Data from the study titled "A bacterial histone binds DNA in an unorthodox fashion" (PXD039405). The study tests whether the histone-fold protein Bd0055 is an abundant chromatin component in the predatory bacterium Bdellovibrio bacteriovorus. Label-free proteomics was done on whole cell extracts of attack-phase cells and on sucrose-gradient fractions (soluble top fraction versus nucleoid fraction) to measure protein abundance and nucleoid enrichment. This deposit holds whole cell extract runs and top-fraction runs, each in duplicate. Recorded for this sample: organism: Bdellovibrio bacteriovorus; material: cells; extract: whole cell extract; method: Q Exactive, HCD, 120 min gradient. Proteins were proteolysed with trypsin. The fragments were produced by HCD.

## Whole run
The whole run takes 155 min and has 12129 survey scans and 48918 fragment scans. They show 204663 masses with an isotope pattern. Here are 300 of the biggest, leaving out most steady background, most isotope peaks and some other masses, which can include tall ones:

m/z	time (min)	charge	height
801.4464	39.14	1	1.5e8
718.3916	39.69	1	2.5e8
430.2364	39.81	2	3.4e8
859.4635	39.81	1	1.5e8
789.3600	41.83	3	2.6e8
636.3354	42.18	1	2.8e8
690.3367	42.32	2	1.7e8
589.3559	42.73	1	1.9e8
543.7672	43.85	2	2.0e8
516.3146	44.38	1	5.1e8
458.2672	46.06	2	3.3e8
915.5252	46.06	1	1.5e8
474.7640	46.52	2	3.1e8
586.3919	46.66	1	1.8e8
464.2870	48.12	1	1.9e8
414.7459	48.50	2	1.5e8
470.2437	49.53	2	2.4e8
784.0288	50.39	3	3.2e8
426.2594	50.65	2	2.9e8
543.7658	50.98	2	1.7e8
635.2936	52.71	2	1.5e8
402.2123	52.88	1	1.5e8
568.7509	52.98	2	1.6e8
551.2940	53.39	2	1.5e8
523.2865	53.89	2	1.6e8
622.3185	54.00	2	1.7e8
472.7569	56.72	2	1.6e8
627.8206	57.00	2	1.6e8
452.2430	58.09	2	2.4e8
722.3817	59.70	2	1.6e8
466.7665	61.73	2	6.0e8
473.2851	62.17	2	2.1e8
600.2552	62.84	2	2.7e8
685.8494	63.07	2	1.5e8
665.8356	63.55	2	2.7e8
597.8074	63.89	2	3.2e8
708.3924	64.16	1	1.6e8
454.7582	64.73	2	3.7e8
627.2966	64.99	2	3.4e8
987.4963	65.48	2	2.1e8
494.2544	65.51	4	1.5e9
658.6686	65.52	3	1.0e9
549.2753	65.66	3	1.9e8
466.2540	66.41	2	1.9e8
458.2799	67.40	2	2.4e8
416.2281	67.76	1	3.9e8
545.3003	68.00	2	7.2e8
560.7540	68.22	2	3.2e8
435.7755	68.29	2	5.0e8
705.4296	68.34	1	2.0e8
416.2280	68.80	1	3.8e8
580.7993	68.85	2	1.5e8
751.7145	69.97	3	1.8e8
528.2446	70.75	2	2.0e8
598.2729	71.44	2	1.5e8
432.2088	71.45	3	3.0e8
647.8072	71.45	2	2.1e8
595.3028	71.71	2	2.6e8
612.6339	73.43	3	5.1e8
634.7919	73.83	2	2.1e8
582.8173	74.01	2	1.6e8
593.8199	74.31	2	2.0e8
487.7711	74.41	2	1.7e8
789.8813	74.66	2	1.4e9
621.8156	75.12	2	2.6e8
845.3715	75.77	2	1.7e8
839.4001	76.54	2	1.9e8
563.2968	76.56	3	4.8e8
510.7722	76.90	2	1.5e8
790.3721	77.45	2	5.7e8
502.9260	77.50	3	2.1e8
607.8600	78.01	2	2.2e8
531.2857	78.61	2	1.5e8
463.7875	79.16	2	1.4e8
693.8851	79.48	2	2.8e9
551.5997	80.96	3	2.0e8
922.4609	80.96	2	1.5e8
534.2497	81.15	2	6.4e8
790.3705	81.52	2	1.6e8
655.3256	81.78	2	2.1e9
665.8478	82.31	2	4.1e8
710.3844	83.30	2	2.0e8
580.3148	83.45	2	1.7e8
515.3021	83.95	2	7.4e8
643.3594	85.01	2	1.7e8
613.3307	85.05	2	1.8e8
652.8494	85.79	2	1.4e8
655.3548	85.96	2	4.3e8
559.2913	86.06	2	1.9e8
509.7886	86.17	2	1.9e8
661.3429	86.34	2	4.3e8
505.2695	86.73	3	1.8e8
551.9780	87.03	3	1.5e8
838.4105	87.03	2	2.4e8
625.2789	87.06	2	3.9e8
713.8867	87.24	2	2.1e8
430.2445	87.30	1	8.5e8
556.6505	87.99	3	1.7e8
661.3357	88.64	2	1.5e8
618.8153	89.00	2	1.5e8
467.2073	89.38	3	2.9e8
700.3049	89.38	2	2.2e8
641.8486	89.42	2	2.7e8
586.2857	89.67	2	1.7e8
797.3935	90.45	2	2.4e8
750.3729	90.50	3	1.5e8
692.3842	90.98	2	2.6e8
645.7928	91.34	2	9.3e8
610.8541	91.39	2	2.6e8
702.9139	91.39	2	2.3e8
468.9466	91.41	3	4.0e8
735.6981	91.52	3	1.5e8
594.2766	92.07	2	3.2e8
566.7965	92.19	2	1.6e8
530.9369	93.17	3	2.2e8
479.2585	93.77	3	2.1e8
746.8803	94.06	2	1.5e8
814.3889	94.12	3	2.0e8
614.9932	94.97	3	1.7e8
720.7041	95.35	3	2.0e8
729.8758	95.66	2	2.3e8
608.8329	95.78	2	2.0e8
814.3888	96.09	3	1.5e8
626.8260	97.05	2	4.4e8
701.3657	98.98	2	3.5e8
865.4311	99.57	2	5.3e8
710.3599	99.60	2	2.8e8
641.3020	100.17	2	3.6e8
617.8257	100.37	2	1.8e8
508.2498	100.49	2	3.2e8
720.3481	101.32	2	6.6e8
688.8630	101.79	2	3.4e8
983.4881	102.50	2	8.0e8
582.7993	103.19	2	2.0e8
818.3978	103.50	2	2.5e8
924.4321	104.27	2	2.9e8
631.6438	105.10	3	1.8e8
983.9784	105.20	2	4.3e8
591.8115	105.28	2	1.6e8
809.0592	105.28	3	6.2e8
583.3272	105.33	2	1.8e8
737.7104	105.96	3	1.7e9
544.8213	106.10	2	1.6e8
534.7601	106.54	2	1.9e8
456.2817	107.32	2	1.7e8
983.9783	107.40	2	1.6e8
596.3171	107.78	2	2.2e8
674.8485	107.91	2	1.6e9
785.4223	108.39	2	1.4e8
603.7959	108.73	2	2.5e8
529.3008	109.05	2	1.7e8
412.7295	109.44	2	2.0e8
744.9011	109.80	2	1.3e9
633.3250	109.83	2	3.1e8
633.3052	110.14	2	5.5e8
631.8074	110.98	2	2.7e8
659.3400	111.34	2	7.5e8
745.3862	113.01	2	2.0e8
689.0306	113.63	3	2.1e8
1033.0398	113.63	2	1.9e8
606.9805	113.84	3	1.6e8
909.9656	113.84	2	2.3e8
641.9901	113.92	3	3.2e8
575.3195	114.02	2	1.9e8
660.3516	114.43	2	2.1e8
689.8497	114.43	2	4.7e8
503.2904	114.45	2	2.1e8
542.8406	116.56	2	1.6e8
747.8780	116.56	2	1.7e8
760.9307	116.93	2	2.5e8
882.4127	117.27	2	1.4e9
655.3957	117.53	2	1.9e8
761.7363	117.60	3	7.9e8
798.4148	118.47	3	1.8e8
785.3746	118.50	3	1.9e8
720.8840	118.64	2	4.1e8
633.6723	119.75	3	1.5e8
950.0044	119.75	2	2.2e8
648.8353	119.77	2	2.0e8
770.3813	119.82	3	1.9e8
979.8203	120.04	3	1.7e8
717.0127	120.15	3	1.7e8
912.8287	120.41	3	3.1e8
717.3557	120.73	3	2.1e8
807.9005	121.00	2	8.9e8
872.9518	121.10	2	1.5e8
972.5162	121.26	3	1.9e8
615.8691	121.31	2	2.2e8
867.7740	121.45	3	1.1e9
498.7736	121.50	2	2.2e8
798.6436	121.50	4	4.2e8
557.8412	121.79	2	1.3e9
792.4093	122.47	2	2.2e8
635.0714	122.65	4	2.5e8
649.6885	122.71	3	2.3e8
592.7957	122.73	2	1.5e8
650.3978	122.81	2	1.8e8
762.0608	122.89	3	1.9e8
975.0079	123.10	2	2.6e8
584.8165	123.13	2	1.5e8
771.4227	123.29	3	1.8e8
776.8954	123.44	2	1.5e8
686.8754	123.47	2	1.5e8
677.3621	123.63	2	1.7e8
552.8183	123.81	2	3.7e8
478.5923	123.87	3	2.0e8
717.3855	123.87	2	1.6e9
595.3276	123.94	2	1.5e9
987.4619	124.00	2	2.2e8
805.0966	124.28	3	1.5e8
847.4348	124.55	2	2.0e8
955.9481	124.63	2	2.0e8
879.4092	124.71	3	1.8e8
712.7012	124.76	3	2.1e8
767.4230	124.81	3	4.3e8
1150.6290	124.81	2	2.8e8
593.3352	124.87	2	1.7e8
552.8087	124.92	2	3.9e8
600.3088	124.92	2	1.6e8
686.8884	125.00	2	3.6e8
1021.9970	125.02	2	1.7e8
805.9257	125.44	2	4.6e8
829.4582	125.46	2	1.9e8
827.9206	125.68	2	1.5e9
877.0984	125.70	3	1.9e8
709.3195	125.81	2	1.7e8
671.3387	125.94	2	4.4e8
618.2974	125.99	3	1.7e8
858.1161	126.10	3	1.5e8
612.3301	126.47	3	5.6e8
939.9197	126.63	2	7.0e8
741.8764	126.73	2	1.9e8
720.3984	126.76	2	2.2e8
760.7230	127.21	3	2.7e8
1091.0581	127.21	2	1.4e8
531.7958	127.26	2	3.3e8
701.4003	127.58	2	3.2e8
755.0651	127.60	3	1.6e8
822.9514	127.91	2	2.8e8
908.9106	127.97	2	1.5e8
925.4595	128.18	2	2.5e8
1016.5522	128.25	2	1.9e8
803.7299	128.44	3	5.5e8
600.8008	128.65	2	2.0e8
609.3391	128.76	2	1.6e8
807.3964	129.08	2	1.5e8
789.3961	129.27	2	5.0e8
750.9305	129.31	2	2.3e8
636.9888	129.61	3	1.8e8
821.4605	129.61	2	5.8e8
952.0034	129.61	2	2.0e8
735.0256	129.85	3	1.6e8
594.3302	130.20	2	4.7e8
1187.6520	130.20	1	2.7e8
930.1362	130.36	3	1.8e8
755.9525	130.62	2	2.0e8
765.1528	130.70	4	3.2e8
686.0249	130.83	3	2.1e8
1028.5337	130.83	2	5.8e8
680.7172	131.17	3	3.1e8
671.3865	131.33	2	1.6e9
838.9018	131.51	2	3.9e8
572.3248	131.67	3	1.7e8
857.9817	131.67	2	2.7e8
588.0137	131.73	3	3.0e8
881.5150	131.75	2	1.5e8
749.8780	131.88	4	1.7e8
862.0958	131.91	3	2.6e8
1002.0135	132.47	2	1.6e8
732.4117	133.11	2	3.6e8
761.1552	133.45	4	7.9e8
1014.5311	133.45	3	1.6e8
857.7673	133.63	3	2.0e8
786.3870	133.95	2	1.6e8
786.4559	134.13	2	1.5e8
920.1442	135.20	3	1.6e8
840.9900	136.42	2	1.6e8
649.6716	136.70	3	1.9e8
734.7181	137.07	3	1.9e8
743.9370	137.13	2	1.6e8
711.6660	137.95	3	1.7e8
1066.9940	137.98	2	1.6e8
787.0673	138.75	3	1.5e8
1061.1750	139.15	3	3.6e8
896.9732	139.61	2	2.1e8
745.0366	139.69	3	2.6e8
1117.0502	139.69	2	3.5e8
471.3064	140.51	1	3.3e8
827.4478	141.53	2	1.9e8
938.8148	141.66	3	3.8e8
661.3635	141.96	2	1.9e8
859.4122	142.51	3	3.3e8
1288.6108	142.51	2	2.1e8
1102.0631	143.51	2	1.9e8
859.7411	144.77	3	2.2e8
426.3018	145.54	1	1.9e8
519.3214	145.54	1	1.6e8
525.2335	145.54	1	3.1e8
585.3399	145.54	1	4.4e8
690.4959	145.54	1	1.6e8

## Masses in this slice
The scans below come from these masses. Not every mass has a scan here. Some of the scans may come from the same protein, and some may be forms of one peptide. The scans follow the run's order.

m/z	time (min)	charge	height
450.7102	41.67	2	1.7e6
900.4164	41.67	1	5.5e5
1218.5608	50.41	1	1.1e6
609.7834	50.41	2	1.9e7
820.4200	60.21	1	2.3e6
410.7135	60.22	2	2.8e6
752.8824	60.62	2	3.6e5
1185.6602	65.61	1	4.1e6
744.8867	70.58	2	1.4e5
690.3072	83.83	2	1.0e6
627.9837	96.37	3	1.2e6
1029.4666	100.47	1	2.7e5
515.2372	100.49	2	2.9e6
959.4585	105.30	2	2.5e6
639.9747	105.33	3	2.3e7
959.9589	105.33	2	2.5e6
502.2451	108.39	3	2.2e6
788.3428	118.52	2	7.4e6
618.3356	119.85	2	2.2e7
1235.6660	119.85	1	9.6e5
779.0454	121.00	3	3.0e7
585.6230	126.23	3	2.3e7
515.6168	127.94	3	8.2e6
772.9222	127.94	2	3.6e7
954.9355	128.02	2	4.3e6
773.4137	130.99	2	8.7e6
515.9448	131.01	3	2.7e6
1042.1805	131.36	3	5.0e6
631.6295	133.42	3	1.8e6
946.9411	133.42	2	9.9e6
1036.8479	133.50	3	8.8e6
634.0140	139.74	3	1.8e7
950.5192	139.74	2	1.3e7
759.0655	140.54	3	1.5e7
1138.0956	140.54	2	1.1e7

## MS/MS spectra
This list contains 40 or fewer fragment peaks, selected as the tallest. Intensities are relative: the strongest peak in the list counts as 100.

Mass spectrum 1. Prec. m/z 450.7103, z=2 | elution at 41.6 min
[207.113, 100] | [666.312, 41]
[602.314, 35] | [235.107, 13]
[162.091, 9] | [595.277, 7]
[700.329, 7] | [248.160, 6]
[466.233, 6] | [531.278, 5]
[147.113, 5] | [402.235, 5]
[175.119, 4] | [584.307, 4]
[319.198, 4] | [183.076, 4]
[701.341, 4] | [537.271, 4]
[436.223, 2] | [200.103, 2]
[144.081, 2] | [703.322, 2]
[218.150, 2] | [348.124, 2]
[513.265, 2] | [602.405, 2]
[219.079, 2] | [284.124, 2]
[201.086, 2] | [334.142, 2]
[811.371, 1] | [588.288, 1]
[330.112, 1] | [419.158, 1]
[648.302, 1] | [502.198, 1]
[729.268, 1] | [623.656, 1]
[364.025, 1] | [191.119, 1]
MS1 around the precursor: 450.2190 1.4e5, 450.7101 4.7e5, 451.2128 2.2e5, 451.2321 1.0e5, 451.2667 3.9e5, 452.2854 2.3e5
Assignment: SFAEM[+15.9949]ATK
Probability correct: 0.99
Close rivals: none found
Explained peaks:
147.113,y1
183.076,int. AE-H2O
201.086,int. AE
207.113,a2
219.079,int. M[+15.9949]A
235.107,b2
248.160,y2
319.198,y3
330.112,int. AEM[+15.9949]-H2O
348.124,int. AEM[+15.9949]
402.235,y4-CH4SO
419.158,int. AEM[+15.9949]A
466.233,y4
531.278,y5-CH4SO
595.277,y5
602.314,y6-CH4SO
648.302,y6-H2O
666.312,y6

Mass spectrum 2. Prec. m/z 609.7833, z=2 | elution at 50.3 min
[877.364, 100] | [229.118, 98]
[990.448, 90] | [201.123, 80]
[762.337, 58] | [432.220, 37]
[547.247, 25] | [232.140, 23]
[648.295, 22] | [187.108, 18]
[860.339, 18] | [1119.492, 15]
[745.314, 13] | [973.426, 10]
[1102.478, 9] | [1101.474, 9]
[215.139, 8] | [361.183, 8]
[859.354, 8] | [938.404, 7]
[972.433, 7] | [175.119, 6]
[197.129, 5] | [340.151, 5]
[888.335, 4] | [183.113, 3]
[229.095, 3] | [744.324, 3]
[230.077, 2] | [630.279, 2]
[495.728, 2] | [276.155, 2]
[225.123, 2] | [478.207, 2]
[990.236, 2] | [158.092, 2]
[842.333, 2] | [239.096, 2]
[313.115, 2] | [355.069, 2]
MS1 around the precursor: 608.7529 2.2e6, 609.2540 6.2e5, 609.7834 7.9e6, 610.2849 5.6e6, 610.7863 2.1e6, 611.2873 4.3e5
Assignment: VEIDNTDAEGR
Probability correct: 0.99
Close rivals: none found
Explained peaks:
158.092,y1-NH3
175.119,y1
201.123,a2
229.118,b2
230.077,int. DN
232.140,y2
361.183,y3
432.220,y4
495.728,y9++
547.247,y5
630.279,y6-H2O
648.295,y6
744.324,y7-H2O
745.314,y7-NH3
762.337,y7
859.354,y8-H2O
860.339,y8-NH3
877.364,y8
972.433,y9-H2O
973.426,y9-NH3
990.448,y9
1101.474,y10-H2O
1102.478,y10-H2O 13C
1119.492,y10

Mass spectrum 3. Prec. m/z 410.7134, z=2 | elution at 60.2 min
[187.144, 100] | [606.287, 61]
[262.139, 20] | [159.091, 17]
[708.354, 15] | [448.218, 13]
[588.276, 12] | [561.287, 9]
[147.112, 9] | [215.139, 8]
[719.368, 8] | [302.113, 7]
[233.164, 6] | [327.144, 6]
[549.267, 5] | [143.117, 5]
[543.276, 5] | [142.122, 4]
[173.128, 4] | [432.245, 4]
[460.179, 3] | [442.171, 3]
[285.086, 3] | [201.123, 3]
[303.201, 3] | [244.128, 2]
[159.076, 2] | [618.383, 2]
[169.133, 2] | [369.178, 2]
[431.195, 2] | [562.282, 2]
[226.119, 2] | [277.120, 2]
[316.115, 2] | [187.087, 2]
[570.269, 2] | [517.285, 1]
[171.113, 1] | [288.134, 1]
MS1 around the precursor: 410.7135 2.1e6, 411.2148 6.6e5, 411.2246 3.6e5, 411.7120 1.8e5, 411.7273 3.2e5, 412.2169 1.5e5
Assignment: TLGTWDK
Probability correct: 0.99
Close rivals: none found
Explained peaks:
143.117,int. LG-CO
147.112,y1
159.076,int. GT
159.091,immonium W
171.113,int. LG
187.144,a2
215.139,b2
244.128,y2-H2O
262.139,y2
288.134,int. TW
302.113,int. WD
431.195,y3-NH3
448.218,y3
460.179,int. GTWD
549.267,y4
588.276,y5-H2O
606.287,y5
719.368,y6
Another precursor seems to contribute: LFEEGVK [z=2] - y3 303.201, y4 432.245, y5 561.287, y6 708.354

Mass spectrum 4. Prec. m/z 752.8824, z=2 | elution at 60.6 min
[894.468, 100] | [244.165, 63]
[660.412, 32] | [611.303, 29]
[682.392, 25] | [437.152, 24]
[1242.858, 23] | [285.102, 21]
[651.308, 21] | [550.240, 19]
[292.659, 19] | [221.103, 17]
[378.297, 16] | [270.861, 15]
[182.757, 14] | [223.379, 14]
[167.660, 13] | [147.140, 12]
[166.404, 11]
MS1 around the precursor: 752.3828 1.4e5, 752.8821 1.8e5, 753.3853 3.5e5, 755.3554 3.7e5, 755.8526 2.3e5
Assignment: HM[+15.9949]VNLPPNDLNPK
Probability correct: 0.90
Close rivals: none found
Explained peaks:
221.103,b2-CH4SO
244.165,y2
285.102,b2
611.303,b5
651.308,int. PPNDLN
894.468,y8

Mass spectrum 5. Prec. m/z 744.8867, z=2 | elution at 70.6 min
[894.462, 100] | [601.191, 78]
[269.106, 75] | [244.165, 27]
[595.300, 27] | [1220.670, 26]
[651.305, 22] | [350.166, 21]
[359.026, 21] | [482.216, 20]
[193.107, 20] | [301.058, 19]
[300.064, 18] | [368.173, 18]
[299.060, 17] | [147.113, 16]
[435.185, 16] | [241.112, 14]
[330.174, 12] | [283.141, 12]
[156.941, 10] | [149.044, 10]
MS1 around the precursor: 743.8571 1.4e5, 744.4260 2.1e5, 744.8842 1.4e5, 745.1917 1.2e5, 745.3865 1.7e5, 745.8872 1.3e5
Against scan 4, this peptide measures about 15.99 Da lighter. Shared peaks include scan 4's y2 and y8. Moved by the same mass: that scan's b2 to 269.106, b5 to 595.300.
Assignment: HMVNLPPNDLNPK
Probability correct: 0.99
Close rivals: none found
Explained peaks:
147.113,y1
241.112,a2
244.165,y2
269.106,b2
350.166,b3-H2O
368.173,b3
482.216,b4
595.300,b5
651.305,int. PPNDLN
894.462,y8
1220.670,y11

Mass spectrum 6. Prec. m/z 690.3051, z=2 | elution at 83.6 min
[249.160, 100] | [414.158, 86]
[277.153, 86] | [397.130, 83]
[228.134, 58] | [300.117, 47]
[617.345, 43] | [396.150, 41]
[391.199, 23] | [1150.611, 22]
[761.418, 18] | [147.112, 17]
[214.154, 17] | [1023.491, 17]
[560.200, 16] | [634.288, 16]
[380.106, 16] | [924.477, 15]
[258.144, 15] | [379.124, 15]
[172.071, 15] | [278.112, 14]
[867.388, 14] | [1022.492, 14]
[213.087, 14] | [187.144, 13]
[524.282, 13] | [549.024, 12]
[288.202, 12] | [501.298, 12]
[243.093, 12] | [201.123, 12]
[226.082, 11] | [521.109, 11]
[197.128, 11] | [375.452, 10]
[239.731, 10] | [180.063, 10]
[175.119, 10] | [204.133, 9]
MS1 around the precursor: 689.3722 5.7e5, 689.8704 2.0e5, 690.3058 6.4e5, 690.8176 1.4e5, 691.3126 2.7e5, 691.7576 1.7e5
Assignment: unidentified

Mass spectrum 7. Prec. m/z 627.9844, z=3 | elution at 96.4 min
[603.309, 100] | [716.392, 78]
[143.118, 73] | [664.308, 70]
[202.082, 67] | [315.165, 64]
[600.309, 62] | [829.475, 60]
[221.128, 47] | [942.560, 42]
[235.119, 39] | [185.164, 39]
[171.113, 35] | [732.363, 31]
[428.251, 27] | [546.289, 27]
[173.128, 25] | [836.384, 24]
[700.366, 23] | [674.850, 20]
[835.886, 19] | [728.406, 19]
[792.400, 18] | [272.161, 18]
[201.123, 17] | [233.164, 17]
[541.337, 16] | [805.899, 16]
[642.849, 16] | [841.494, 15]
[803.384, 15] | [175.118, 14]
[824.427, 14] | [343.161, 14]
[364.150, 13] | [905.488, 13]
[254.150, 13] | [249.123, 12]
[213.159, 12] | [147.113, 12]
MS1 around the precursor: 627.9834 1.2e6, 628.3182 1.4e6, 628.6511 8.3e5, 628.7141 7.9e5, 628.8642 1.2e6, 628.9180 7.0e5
Assignment: GITFDTGGLDIKPSSAM[+15.9949]R
Probability correct: 0.90
Close rivals: none found
Explained peaks:
143.118,a2
171.113,b2
175.118,y1
254.150,b3-H2O
272.161,b3
343.161,int. GGLD
364.150,int. TFD
600.309,y6-CH4SO
642.849,y13-CH4SO++
664.308,y6
674.850,y13++
700.366,y14-CH4SO++
728.406,y7-CH4SO
732.363,y14++
792.400,y7
805.899,y15++
841.494,y8-CH4SO
905.488,y8

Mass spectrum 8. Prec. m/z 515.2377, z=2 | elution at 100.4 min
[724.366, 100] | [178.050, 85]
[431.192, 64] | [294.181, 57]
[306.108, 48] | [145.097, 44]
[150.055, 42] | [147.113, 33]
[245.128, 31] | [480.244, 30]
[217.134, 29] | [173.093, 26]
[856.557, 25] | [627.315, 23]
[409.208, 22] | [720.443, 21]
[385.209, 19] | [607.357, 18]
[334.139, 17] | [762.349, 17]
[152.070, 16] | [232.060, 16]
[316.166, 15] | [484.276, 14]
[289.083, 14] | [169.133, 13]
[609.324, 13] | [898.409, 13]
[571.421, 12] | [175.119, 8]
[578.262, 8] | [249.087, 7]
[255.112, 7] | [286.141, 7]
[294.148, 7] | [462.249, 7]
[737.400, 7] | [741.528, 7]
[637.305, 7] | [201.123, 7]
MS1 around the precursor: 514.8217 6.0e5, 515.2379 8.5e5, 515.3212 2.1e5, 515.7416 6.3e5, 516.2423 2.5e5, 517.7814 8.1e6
Assignment: MSSPFADFK
Probability correct: 0.99
Close rivals: none found
Explained peaks:
147.113,y1
294.181,y2
306.108,b3
316.166,int. PFA
334.139,int. FAD
409.208,y3
431.192,int. PFAD
480.244,y4
578.262,int. PFADF
627.315,y5
724.366,y6

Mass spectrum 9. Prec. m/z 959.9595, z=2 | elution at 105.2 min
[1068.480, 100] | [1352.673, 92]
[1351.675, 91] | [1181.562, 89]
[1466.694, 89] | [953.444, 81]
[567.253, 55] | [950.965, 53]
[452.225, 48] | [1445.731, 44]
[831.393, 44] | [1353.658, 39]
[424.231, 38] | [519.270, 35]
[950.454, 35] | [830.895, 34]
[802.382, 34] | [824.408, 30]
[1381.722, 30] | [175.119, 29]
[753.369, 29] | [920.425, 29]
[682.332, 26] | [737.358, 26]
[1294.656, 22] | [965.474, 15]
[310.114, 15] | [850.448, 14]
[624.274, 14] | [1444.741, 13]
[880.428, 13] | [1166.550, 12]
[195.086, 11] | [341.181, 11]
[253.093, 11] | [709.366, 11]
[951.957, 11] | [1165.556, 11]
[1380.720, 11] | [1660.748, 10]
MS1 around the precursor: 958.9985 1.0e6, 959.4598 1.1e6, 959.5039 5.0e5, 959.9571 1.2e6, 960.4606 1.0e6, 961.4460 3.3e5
Assignment: ASVGHDGLIDEAAYSWAR isolated at M+1
Probability correct: 0.99
Close rivals: none found
Explained peaks:
175.119,y1
195.086,int. GH
253.093,int. HD
310.114,int. GHD
424.231,a5
452.225,b5
519.270,y4
567.253,b6
624.274,b7
682.332,y5
709.366,a8
737.358,b8
753.369,y6
802.382,y14++
824.408,y7
830.895,y15++
831.393,y15++ 13C
850.448,b9
880.428,y16++
950.454,precursor-H2O++
953.444,y8
965.474,b10
1068.480,y9
1165.556,b12
1166.550,b12 13C
1181.562,y10
1294.656,y11
1351.675,y12
1352.673,y12 13C
1466.694,y13
1660.748,y15

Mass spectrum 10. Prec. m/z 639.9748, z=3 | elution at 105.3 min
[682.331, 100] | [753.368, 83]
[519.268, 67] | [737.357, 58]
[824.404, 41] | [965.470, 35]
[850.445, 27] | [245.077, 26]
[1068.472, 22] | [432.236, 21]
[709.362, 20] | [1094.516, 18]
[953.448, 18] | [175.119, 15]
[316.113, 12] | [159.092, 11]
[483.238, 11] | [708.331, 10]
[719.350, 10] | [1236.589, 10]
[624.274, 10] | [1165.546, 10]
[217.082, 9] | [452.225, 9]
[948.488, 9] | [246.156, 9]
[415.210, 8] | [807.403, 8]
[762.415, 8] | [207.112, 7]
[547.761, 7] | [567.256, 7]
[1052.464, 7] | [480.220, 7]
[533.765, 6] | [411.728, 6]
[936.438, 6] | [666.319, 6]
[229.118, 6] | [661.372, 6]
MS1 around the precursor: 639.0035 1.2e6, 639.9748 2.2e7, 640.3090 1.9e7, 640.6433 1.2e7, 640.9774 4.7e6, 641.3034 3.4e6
Assignment: ASVGHDGLIDEAAYSWAR
Probability correct: 0.99
Close rivals: none found
Explained peaks:
159.092,immonium W
175.119,y1
217.082,int. DE-CO
229.118,int. ID
245.077,int. DE
246.156,y2
316.113,int. DEA
415.210,y3-NH3
432.236,y3
452.225,b5
483.238,b10++
519.268,y4
547.761,b11++
567.256,b6
624.274,b7
682.331,y5
709.362,a8
719.350,b8-H2O
737.357,b8
753.368,y6
824.404,y7
850.445,b9
953.448,y8
965.470,b10
1068.472,y9
1094.516,b11
1165.546,b12
1236.589,b13

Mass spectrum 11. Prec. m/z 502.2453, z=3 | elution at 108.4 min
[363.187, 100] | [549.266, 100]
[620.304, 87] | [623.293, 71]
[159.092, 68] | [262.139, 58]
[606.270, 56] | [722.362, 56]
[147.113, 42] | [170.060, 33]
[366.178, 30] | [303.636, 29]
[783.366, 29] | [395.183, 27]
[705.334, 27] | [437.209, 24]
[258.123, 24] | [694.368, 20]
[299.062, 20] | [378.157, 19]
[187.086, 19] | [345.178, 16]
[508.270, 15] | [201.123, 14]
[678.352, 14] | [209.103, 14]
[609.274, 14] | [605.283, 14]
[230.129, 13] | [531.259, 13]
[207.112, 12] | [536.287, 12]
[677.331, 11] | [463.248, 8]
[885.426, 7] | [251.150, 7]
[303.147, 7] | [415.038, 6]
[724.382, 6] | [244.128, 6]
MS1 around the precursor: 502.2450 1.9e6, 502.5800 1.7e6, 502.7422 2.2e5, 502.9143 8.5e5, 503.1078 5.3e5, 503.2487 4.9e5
Assignment: WAHLDVYAWTDK
Probability correct: 0.99
Close rivals: none found
Explained peaks:
147.113,y1
159.092,immonium W
209.103,int. AH
230.129,a2
244.128,y2-H2O
251.150,int. HL
258.123,b2
262.139,y2
303.147,b5-H2O++
345.178,y3-H2O
363.187,y3
366.178,int. HLD
395.183,b3
508.270,b4
531.259,y4-H2O
549.266,y4
605.283,b5-H2O
620.304,y5
623.293,b5
694.368,a6
722.362,b6
783.366,y6
885.426,b7

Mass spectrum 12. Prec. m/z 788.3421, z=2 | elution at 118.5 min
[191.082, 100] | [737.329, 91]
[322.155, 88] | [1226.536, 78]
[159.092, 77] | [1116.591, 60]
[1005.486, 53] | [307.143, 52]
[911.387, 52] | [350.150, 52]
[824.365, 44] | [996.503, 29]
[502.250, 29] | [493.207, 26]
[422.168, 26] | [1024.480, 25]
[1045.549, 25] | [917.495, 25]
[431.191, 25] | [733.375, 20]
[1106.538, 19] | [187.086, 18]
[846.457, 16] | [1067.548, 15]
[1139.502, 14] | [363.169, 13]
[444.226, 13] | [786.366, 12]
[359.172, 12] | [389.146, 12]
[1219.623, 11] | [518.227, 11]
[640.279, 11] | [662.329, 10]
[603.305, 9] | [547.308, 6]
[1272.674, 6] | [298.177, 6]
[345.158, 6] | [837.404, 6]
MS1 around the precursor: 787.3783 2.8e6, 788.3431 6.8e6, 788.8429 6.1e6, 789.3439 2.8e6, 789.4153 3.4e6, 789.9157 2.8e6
Assignment: YWSDLSSPFADC[+57.0215]K
Probability correct: 0.99
Close rivals: none found
Explained peaks:
159.092,immonium W
307.143,y2
322.155,a2
350.150,b2
389.146,int. WSD
422.168,y3
431.191,int. PFAD
493.207,y4
640.279,y5
737.329,y6
824.365,y7
911.387,y8
1024.480,y9
1139.502,y10
1226.536,y11

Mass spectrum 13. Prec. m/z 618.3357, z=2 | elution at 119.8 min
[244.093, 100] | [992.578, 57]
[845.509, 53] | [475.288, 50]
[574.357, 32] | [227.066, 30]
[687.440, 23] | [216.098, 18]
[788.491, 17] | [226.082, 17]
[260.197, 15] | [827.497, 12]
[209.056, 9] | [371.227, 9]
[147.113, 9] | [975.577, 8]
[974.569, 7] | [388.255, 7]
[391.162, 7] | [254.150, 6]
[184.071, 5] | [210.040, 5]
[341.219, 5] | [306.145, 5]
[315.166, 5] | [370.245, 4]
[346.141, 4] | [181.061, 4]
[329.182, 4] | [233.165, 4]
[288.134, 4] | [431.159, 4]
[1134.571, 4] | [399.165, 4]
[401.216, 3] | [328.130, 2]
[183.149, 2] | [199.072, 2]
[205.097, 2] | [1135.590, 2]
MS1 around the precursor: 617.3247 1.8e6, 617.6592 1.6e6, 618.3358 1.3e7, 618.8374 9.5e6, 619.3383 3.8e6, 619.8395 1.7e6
Assignment: DQFGTLVSQLK
Probability correct: 0.99
Close rivals: none found
Explained peaks:
147.113,y1
205.097,int. FG
216.098,a2
226.082,b2-H2O
227.066,b2-NH3
244.093,b2
260.197,y2
288.134,int. FGT-H2O
306.145,int. FGT
315.166,int. VSQ
329.182,int. SQL
370.245,y3-H2O
371.227,y3-NH3
388.255,y3
391.162,b3
431.159,b4-NH3
475.288,y4
574.357,y5
687.440,y6
788.491,y7
827.497,y8-H2O
845.509,y8
974.569,y9-H2O
975.577,y9-H2O 13C
992.578,y9

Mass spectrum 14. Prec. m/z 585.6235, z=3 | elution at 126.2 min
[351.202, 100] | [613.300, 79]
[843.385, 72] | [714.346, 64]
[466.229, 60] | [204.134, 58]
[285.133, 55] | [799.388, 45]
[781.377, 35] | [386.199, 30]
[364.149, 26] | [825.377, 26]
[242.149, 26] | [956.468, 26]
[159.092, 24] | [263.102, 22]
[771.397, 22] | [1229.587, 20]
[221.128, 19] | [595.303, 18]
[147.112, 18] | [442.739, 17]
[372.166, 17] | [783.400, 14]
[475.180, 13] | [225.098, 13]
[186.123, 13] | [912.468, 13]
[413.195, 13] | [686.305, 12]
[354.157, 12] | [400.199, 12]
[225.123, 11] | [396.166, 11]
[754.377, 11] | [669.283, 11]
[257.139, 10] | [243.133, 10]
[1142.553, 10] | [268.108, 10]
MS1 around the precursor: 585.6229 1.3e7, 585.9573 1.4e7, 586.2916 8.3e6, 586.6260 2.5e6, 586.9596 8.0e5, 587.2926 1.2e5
Assignment: LQFHSWIETFDFGK
Probability correct: 0.99
Close rivals: none found
Explained peaks:
147.112,y1
159.092,immonium W
186.123,y2-H2O
204.134,y2
225.098,int. HS
225.123,b2-NH3
242.149,b2
243.133,int. IE
257.139,int. FH-CO
263.102,int. FD
285.133,int. FH
351.202,y3
354.157,int. FHS-H2O
364.149,int. TFD
372.166,int. FHS
400.199,b6++
413.195,y7-H2O++
466.229,y4
595.303,b5-H2O
613.300,b5
714.346,y6
771.397,a6
781.377,b6-H2O
799.388,b6
825.377,y7-H2O
843.385,y7
912.468,b7
956.468,y8
1142.553,b9
1229.587,y10

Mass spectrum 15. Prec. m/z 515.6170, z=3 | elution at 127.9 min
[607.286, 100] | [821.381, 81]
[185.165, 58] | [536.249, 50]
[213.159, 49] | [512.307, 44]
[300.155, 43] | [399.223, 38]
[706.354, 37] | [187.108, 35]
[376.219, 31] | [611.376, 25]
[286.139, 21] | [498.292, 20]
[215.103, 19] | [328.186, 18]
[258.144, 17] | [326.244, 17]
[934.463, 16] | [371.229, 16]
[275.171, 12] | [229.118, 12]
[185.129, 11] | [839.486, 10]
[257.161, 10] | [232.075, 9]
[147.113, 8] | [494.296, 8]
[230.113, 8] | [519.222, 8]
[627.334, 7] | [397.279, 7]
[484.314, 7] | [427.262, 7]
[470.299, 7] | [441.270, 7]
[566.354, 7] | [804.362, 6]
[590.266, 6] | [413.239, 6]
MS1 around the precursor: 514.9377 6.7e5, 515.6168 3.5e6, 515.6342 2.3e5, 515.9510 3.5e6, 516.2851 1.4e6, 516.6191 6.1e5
Assignment: LVLADVLDVAC[+57.0215]TQK
Probability correct: 0.99
Close rivals: none found
Explained peaks:
147.113,y1
185.129,int. LA
185.165,a2
187.108,int. DV-CO
213.159,b2
215.103,int. DV
229.118,int. LD
230.113,int. TQ
232.075,int. AC[+57.0215]
257.161,y2-H2O
258.144,y2-NH3
275.171,y2
286.139,int. ADV
300.155,int. LAD
326.244,b3
328.186,int. DVL
376.219,y3
397.279,b4
399.223,int. VLAD
484.314,a5
494.296,b5-H2O
512.307,b5
519.222,y4-NH3
536.249,y4
590.266,y5-NH3
607.286,y5
611.376,b6
706.354,y6
804.362,y7-NH3
821.381,y7
839.486,b8
934.463,y8

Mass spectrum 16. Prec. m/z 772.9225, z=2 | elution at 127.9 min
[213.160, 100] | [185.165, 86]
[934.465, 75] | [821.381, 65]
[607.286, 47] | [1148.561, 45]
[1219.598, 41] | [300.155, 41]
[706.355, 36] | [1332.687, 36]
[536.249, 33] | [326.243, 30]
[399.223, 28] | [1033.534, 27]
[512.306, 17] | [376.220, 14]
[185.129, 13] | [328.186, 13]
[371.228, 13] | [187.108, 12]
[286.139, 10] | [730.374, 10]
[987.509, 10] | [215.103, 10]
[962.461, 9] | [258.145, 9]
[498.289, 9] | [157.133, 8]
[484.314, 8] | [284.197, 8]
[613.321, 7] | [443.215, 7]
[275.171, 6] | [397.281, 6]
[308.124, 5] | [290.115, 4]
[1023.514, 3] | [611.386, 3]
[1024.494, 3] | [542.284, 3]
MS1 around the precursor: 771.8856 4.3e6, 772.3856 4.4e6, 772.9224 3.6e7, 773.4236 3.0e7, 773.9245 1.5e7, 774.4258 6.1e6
The same neutral mass as scan 15, at another charge and at about the same time. The peaks in common include scan 15's b5, y2, y3, y4, y5, y6, y7 and y8.
Assignment: LVLADVLDVAC[+57.0215]TQK
Probability correct: 0.99
Close rivals: none found
Explained peaks:
157.133,int. LA-CO
185.129,int. LA
185.165,a2
187.108,int. DV-CO
213.160,b2
215.103,int. DV
258.145,y2-NH3
275.171,y2
284.197,int. VLA
286.139,int. ADV
300.155,int. LAD
326.243,b3
328.186,int. DVL
376.220,y3
397.281,b4
399.223,int. VLAD
443.215,int. DVLD
484.314,a5
512.306,b5
536.249,y4
607.286,y5
706.355,y6
821.381,y7
934.465,y8
1033.534,y9
1148.561,y10
1219.598,y11
1332.687,y12

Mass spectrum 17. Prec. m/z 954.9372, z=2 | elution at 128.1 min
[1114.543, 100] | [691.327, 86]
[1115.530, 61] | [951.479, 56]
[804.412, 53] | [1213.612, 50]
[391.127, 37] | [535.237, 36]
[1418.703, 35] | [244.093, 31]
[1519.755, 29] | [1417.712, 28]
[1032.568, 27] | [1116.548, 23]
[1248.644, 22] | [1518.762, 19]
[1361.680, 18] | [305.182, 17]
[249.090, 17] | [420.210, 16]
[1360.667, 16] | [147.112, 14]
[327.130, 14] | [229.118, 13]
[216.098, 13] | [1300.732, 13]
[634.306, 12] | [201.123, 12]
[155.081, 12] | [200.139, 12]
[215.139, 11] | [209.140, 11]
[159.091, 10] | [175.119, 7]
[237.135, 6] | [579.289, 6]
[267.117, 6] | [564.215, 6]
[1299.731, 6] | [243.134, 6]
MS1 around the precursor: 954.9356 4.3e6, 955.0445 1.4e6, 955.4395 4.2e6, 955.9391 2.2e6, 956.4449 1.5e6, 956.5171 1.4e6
Assignment: NEM[+15.9949]TGFVYFLGVDDSAK
Probability correct: 0.99
Close rivals: none found
Explained peaks:
147.112,y1
200.139,y2-H2O
201.123,y2-NH3
216.098,a2
244.093,b2
249.090,int. M[+15.9949]T
305.182,y3
327.130,b3-CH4SO
391.127,b3
420.210,y4
535.237,y5
634.306,y6
691.327,y7
804.412,y8
951.479,y9
1114.543,y10
1213.612,y11
1417.712,y13
1418.703,y13 13C
1518.762,y14
1519.755,y14 13C

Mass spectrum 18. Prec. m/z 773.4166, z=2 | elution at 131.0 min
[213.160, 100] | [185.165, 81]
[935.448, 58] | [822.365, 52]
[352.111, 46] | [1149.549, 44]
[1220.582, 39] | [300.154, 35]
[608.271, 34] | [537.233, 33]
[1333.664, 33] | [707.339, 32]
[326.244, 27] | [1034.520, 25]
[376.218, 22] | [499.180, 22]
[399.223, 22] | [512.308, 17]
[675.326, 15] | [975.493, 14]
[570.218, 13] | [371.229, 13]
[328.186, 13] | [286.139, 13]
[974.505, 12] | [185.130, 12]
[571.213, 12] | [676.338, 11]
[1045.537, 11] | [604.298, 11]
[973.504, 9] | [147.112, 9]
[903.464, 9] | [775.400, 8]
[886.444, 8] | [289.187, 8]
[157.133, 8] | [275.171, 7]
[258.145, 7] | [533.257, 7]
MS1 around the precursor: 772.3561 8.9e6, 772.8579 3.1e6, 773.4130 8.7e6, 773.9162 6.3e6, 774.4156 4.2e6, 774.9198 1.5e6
Relative to scan 16, the neutral mass is about 0.99 Da heavier. Recurring here: that scan's b2, b3 and b5. Moved by the same mass: that scan's y4 to 537.233, y5 to 608.271, y6 to 707.339, y7 to 822.365, y8 to 935.448.
Assignment: LVLADVLDVAC[+57.0215]TQ[+0.9840]K
Probability correct: 0.80
Close rivals: none found
Explained peaks:
147.112,y1
157.133,int. LA-CO
185.130,int. LA
185.165,a2
213.160,b2
258.145,y2-H2O
286.139,int. ADV
300.154,int. LAD
326.244,b3
328.186,int. DVL
399.223,int. VLAD
512.308,b5
537.233,y4
608.271,y5
707.339,y6
822.365,y7
935.448,y8
1034.520,y9
1149.549,y10
1220.582,y11
1333.664,y12

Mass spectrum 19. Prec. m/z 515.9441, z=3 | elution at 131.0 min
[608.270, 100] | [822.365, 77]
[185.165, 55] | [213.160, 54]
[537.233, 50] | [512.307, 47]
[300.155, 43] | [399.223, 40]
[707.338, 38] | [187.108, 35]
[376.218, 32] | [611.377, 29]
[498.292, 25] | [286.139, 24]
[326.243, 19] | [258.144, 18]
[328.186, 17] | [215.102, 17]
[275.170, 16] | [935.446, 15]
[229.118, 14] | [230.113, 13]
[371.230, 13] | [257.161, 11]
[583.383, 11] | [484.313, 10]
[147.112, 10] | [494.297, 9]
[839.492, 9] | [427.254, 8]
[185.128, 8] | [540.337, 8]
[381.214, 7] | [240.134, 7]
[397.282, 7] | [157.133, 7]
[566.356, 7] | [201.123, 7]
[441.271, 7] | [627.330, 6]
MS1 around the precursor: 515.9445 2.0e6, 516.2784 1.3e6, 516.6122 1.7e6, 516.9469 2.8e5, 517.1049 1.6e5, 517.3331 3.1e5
Against scan 16, this peptide measures about 0.98 Da heavier. The peaks in common include scan 16's b2, b3, b4 and b5. Moved by the same mass: scan 16's y4 to 537.233, y5 to 608.270, y6 to 707.338, y7 to 822.365, y8 to 935.446.
Assignment: LVLADVLDVAC[+57.0215]TQ[+0.9840]K
Probability correct: 0.60
Close rivals: none found
Explained peaks:
147.112,y1
157.133,int. LA-CO
185.128,int. LA
185.165,a2
187.108,int. DV-CO
201.123,int. LD-CO
213.160,b2
215.102,int. DV
229.118,int. LD
258.144,y2-H2O
286.139,int. ADV
300.155,int. LAD
326.243,b3
328.186,int. DVL
397.282,b4
399.223,int. VLAD
427.254,int. VLDV
484.313,a5
494.297,b5-H2O
512.307,b5
537.233,y4
583.383,a6
608.270,y5
611.377,b6
707.338,y6
822.365,y7
839.492,b8
935.446,y8

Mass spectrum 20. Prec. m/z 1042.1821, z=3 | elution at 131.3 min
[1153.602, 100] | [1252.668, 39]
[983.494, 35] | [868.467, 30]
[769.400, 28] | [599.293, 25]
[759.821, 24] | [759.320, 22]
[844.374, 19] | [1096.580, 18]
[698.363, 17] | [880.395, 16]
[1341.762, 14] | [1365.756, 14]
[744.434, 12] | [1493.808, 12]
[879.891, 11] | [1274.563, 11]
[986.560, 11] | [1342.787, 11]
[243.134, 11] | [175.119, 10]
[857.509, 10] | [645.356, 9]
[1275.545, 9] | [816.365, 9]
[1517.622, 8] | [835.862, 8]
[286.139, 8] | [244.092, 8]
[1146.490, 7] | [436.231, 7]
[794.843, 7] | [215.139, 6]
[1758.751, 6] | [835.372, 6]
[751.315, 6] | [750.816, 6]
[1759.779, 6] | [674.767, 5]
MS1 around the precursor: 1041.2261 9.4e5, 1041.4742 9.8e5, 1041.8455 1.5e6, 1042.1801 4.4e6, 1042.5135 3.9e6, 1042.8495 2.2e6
Assignment: AVQM[+15.9949]EFHGTEGAQDLGALVGLDVAVYNFR isolated at M+1
Probability correct: 0.98
Close rivals: none found
Explained peaks:
175.119,y1
244.092,int. QD
286.139,int. DLG
436.231,y3
599.293,y4
698.363,y5
759.320,b14++
759.821,b14++ 13C
769.400,y6
835.372,b16-H2O++
835.862,b16-NH3++
844.374,b16++
868.467,y7
879.891,b17++
880.395,b17++ 13C
983.494,y8
1096.580,y9
1146.490,b10
1153.602,y10
1252.668,y11
1365.756,y12
1493.808,y14
1517.622,b14

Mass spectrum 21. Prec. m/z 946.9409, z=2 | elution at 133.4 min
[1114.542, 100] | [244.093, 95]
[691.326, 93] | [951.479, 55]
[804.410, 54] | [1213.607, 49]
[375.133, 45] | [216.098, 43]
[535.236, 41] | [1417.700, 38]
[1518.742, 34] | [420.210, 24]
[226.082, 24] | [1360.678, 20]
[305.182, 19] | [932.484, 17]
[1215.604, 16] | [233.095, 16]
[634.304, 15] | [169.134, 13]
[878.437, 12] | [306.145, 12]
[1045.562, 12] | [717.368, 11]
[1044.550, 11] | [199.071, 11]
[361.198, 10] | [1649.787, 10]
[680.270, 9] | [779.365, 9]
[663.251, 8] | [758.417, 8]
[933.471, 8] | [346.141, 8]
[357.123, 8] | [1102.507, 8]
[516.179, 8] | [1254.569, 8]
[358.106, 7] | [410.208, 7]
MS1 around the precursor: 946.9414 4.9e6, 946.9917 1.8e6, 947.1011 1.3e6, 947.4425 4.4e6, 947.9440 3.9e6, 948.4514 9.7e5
Against scan 17, this peptide measures about 15.99 Da lighter. Recurring here: that scan's y6, y7, y8, y9, y10, y11, y13 and y14. Moved by the same mass: that scan's b3 to 375.133.
Assignment: NEMTGFVYFLGVDDSAK
Probability correct: 0.99
Close rivals: none found
Explained peaks:
216.098,a2
226.082,b2-H2O
233.095,int. MT
244.093,b2
305.182,y3
306.145,int. TGF
357.123,b3-H2O
358.106,b3-NH3
375.133,b3
410.208,int. FVY
420.210,y4
516.179,b5-NH3
535.236,y5
634.304,y6
663.251,b6-NH3
680.270,b6
691.326,y7
804.410,y8
933.471,y9-H2O
951.479,y9
1114.542,y10
1213.607,y11
1360.678,y12
1417.700,y13
1518.742,y14
1649.787,y15

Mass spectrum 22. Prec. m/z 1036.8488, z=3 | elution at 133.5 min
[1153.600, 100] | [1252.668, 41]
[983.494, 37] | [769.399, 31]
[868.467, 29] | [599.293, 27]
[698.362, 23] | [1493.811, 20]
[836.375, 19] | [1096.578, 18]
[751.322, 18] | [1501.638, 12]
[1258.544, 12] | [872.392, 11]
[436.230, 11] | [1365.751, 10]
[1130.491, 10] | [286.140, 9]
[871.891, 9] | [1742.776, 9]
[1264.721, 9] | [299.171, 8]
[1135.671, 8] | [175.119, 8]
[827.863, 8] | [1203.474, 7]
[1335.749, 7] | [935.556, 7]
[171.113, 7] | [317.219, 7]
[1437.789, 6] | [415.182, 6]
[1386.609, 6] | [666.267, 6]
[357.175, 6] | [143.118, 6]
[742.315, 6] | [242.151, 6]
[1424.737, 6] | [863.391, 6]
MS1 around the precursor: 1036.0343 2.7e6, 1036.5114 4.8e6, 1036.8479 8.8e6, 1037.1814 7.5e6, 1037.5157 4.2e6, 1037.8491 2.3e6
Assignment: AVQMEFHGTEGAQDLGALVGLDVAVYNFR isolated at M+1
Probability correct: 0.99
Close rivals: none found
Explained peaks:
143.118,a2
171.113,b2
175.119,y1
242.151,int. LGA
286.140,int. DLG
299.171,b3
357.175,int. QDL
436.230,y3
599.293,y4
698.362,y5
742.315,b14-H2O++
751.322,b14++
769.399,y6
827.863,b16-NH3++
836.375,b16++
868.467,y7
871.891,b17++
872.392,b17++ 13C
983.494,y8
1096.578,y9
1130.491,b10
1153.600,y10
1252.668,y11
1258.544,b12
1365.751,y12
1386.609,b13
1493.811,y14
1501.638,b14
1742.776,b17

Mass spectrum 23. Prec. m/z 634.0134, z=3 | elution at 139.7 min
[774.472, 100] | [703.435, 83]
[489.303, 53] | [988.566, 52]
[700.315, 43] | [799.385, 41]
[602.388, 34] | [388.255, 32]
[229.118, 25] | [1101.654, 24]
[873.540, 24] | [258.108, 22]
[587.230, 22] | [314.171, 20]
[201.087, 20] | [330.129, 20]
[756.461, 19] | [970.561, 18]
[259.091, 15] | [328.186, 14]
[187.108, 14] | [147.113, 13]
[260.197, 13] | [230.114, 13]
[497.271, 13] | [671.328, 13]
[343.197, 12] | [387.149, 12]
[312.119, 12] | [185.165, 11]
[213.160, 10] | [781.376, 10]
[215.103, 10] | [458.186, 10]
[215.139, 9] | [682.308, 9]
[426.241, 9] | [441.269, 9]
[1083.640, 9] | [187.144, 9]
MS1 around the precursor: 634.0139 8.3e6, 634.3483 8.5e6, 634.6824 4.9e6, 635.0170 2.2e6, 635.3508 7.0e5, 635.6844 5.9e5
Assignment: GAEEAELVIDVATLTGAIK
Probability correct: 0.99
Close rivals: none found
Explained peaks:
147.113,y1
185.165,int. LV-CO
187.108,int. DV-CO
187.144,int. TL-CO
201.087,int. AE
213.160,int. LV
215.103,int. DV
215.139,int. TL
229.118,int. ID
230.114,a3
258.108,b3
259.091,int. EE
260.197,y2
312.119,int. AEE-H2O
314.171,int. AEL
328.186,int. VID
330.129,int. AEE
343.197,int. LTGA
387.149,b4
388.255,y4
441.269,int. LVID
458.186,b5
489.303,y5
587.230,b6
602.388,y6
682.308,b7-H2O
700.315,b7
703.435,y7
756.461,y8-H2O
774.472,y8
781.376,b8-H2O
799.385,b8
873.540,y9
970.561,y10-H2O
988.566,y10
1083.640,y11-H2O
1101.654,y11

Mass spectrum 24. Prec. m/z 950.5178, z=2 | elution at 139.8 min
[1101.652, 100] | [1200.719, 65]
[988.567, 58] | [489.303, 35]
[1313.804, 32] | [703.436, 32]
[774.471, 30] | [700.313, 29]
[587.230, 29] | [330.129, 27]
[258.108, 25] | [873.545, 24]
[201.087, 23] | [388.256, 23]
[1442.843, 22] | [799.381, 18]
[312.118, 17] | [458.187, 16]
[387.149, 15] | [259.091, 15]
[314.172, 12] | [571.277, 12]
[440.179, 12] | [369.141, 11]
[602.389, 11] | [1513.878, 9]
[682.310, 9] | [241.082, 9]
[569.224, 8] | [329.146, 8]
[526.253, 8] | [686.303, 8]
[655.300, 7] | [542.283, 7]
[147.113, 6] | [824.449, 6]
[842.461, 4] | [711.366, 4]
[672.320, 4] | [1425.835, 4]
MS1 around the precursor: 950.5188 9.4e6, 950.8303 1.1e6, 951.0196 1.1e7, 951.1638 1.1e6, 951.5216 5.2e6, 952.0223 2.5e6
Same neutral mass as scan 23, in a different charge state and at about the same time. Shared peaks include that scan's y4, y5, y6, y7, y8, y9, y10 and y11.
Assignment: GAEEAELVIDVATLTGAIK
Probability correct: 0.99
Close rivals: none found
Explained peaks:
147.113,y1
201.087,int. AE
241.082,int. EE-H2O
258.108,b3
259.091,int. EE
312.118,int. AEE-H2O
314.172,int. AEL
330.129,int. AEE
369.141,b4-H2O
387.149,b4
388.256,y4
440.179,b5-H2O
458.187,b5
489.303,y5
569.224,b6-H2O
587.230,b6
602.389,y6
672.320,a7
682.310,b7-H2O
700.313,b7
703.436,y7
774.471,y8
799.381,b8
873.545,y9
988.567,y10
1101.652,y11
1200.719,y12
1313.804,y13
1442.843,y14
1513.878,y15

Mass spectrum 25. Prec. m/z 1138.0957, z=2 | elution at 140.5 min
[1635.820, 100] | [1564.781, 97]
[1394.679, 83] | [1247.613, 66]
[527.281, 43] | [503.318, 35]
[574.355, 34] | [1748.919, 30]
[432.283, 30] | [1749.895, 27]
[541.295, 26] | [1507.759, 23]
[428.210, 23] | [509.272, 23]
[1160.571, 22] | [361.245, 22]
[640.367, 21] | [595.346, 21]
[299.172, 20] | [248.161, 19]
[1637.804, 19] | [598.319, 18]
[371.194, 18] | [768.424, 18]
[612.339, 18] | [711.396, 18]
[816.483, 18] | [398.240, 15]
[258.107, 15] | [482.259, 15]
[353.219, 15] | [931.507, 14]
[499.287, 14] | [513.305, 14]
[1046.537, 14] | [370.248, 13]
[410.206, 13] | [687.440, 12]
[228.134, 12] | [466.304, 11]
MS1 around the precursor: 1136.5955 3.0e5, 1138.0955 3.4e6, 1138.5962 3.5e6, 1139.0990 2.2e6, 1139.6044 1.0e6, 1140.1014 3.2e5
Assignment: VGLGAEIAGLFSNDDELAAALTK
Probability correct: 0.99
Close rivals: none found
Explained peaks:
228.134,int. GLG
248.161,y2
258.107,int. GAE
299.172,int. GLGA
361.245,y3
370.248,a5
371.194,int. LGAE
398.240,b5
432.283,y4
499.287,a6
503.318,y5
509.272,b6-H2O
527.281,b6
574.355,y6
640.367,b7
687.440,y7
711.396,b8
768.424,b9
816.483,y8
931.507,y9
1046.537,y10
1160.571,y11
1247.613,y12
1394.679,y13
1507.759,y14
1564.781,y15
1635.820,y16
1748.919,y17

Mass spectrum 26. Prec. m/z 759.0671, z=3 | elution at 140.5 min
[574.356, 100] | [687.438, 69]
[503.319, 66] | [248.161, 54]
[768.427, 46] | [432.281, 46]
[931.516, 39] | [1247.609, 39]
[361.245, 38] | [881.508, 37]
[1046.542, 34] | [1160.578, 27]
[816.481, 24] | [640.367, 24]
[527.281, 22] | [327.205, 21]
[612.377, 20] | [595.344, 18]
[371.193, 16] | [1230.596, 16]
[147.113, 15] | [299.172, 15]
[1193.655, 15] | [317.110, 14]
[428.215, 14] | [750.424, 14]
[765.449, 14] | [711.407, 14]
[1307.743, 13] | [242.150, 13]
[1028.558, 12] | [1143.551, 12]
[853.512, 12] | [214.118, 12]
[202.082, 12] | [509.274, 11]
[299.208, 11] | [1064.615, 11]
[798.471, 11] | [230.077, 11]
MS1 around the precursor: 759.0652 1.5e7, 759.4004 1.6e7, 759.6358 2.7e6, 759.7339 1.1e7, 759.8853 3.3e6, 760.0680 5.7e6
Same neutral mass as scan 25, in a different charge state and at about the same time. The peaks in common include scan 25's y5, y6, y7, y8, y9, y10, y11 and y12.
Assignment: VGLGAEIAGLFSNDDELAAALTK
Probability correct: 0.99
Close rivals: none found
Explained peaks:
147.113,y1
202.082,int. SN
214.118,int. AAA
230.077,int. ND
242.150,int. LGA
248.161,y2
299.172,int. GLGA
299.208,a4
317.110,int. SND
327.205,b4
361.245,y3
371.193,int. LGAE
432.281,y4
503.319,y5
509.274,b6-H2O
527.281,b6
574.356,y6
640.367,b7
687.438,y7
711.407,b8
768.427,b9
798.471,y8-H2O
816.481,y8
853.512,a10
881.508,b10
931.516,y9
1046.542,y10
1143.551,y11-NH3
1160.578,y11
1230.596,y12-NH3
1247.609,y12

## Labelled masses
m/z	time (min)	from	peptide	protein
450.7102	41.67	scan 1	SFAEM[+15.9949]ATK	pepA
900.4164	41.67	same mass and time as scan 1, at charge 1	SFAEM[+15.9949]ATK	pepA
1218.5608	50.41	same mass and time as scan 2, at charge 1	VEIDNTDAEGR	pepA
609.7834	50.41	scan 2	VEIDNTDAEGR	pepA
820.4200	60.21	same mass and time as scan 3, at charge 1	TLGTWDK	pepA
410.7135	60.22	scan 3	TLGTWDK	pepA
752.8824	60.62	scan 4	HM[+15.9949]VNLPPNDLNPK	pepA
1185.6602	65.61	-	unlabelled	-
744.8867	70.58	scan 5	HMVNLPPNDLNPK	pepA
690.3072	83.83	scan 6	unlabelled	-
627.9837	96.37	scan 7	GITFDTGGLDIKPSSAM[+15.9949]R	pepA
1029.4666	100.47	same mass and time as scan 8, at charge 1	MSSPFADFK	a variant or close relative of pepA
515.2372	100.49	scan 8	MSSPFADFK	a variant or close relative of pepA
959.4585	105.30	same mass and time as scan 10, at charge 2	ASVGHDGLIDEAAYSWAR	pepA
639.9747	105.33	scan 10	ASVGHDGLIDEAAYSWAR	pepA
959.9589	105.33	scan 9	ASVGHDGLIDEAAYSWAR isolated at M+1	pepA
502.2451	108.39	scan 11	WAHLDVYAWTDK	pepA
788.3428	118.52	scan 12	YWSDLSSPFADC[+57.0215]K	pepA
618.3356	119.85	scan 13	DQFGTLVSQLK	pepA
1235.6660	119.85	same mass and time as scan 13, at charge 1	DQFGTLVSQLK	pepA
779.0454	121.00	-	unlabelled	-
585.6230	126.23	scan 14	LQFHSWIETFDFGK	pepA
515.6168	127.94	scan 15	LVLADVLDVAC[+57.0215]TQK	pepA
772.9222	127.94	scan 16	LVLADVLDVAC[+57.0215]TQK	pepA
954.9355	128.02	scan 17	NEM[+15.9949]TGFVYFLGVDDSAK	pepA
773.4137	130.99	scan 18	LVLADVLDVAC[+57.0215]TQ[+0.9840]K (uncertain)	pepA, if the peptide is right
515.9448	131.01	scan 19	LVLADVLDVAC[+57.0215]TQ[+0.9840]K (uncertain)	pepA, if the peptide is right
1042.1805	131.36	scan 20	AVQM[+15.9949]EFHGTEGAQDLGALVGLDVAVYNFR isolated at M+1	pepA
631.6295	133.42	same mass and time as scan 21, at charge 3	NEMTGFVYFLGVDDSAK	pepA
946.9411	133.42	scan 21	NEMTGFVYFLGVDDSAK	pepA
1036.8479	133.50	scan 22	AVQMEFHGTEGAQDLGALVGLDVAVYNFR isolated at M+1	pepA
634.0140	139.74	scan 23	GAEEAELVIDVATLTGAIK	pepA
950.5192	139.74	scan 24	GAEEAELVIDVATLTGAIK	pepA
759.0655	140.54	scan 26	VGLGAEIAGLFSNDDELAAALTK	pepA
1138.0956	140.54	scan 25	VGLGAEIAGLFSNDDELAAALTK	pepA

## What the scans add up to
- Scans 1, 2, 3, 4, 5, 7, 8, 9, 10, 11, 12, 13, 14, 15, 16, 17, 20, 21, 22, 23, 24, 25 and 26: 16 peptides of Cytosol aminopeptidase (pepA, Q6MK58) or of its close relatives. Scans 18 and 19 may belong here too.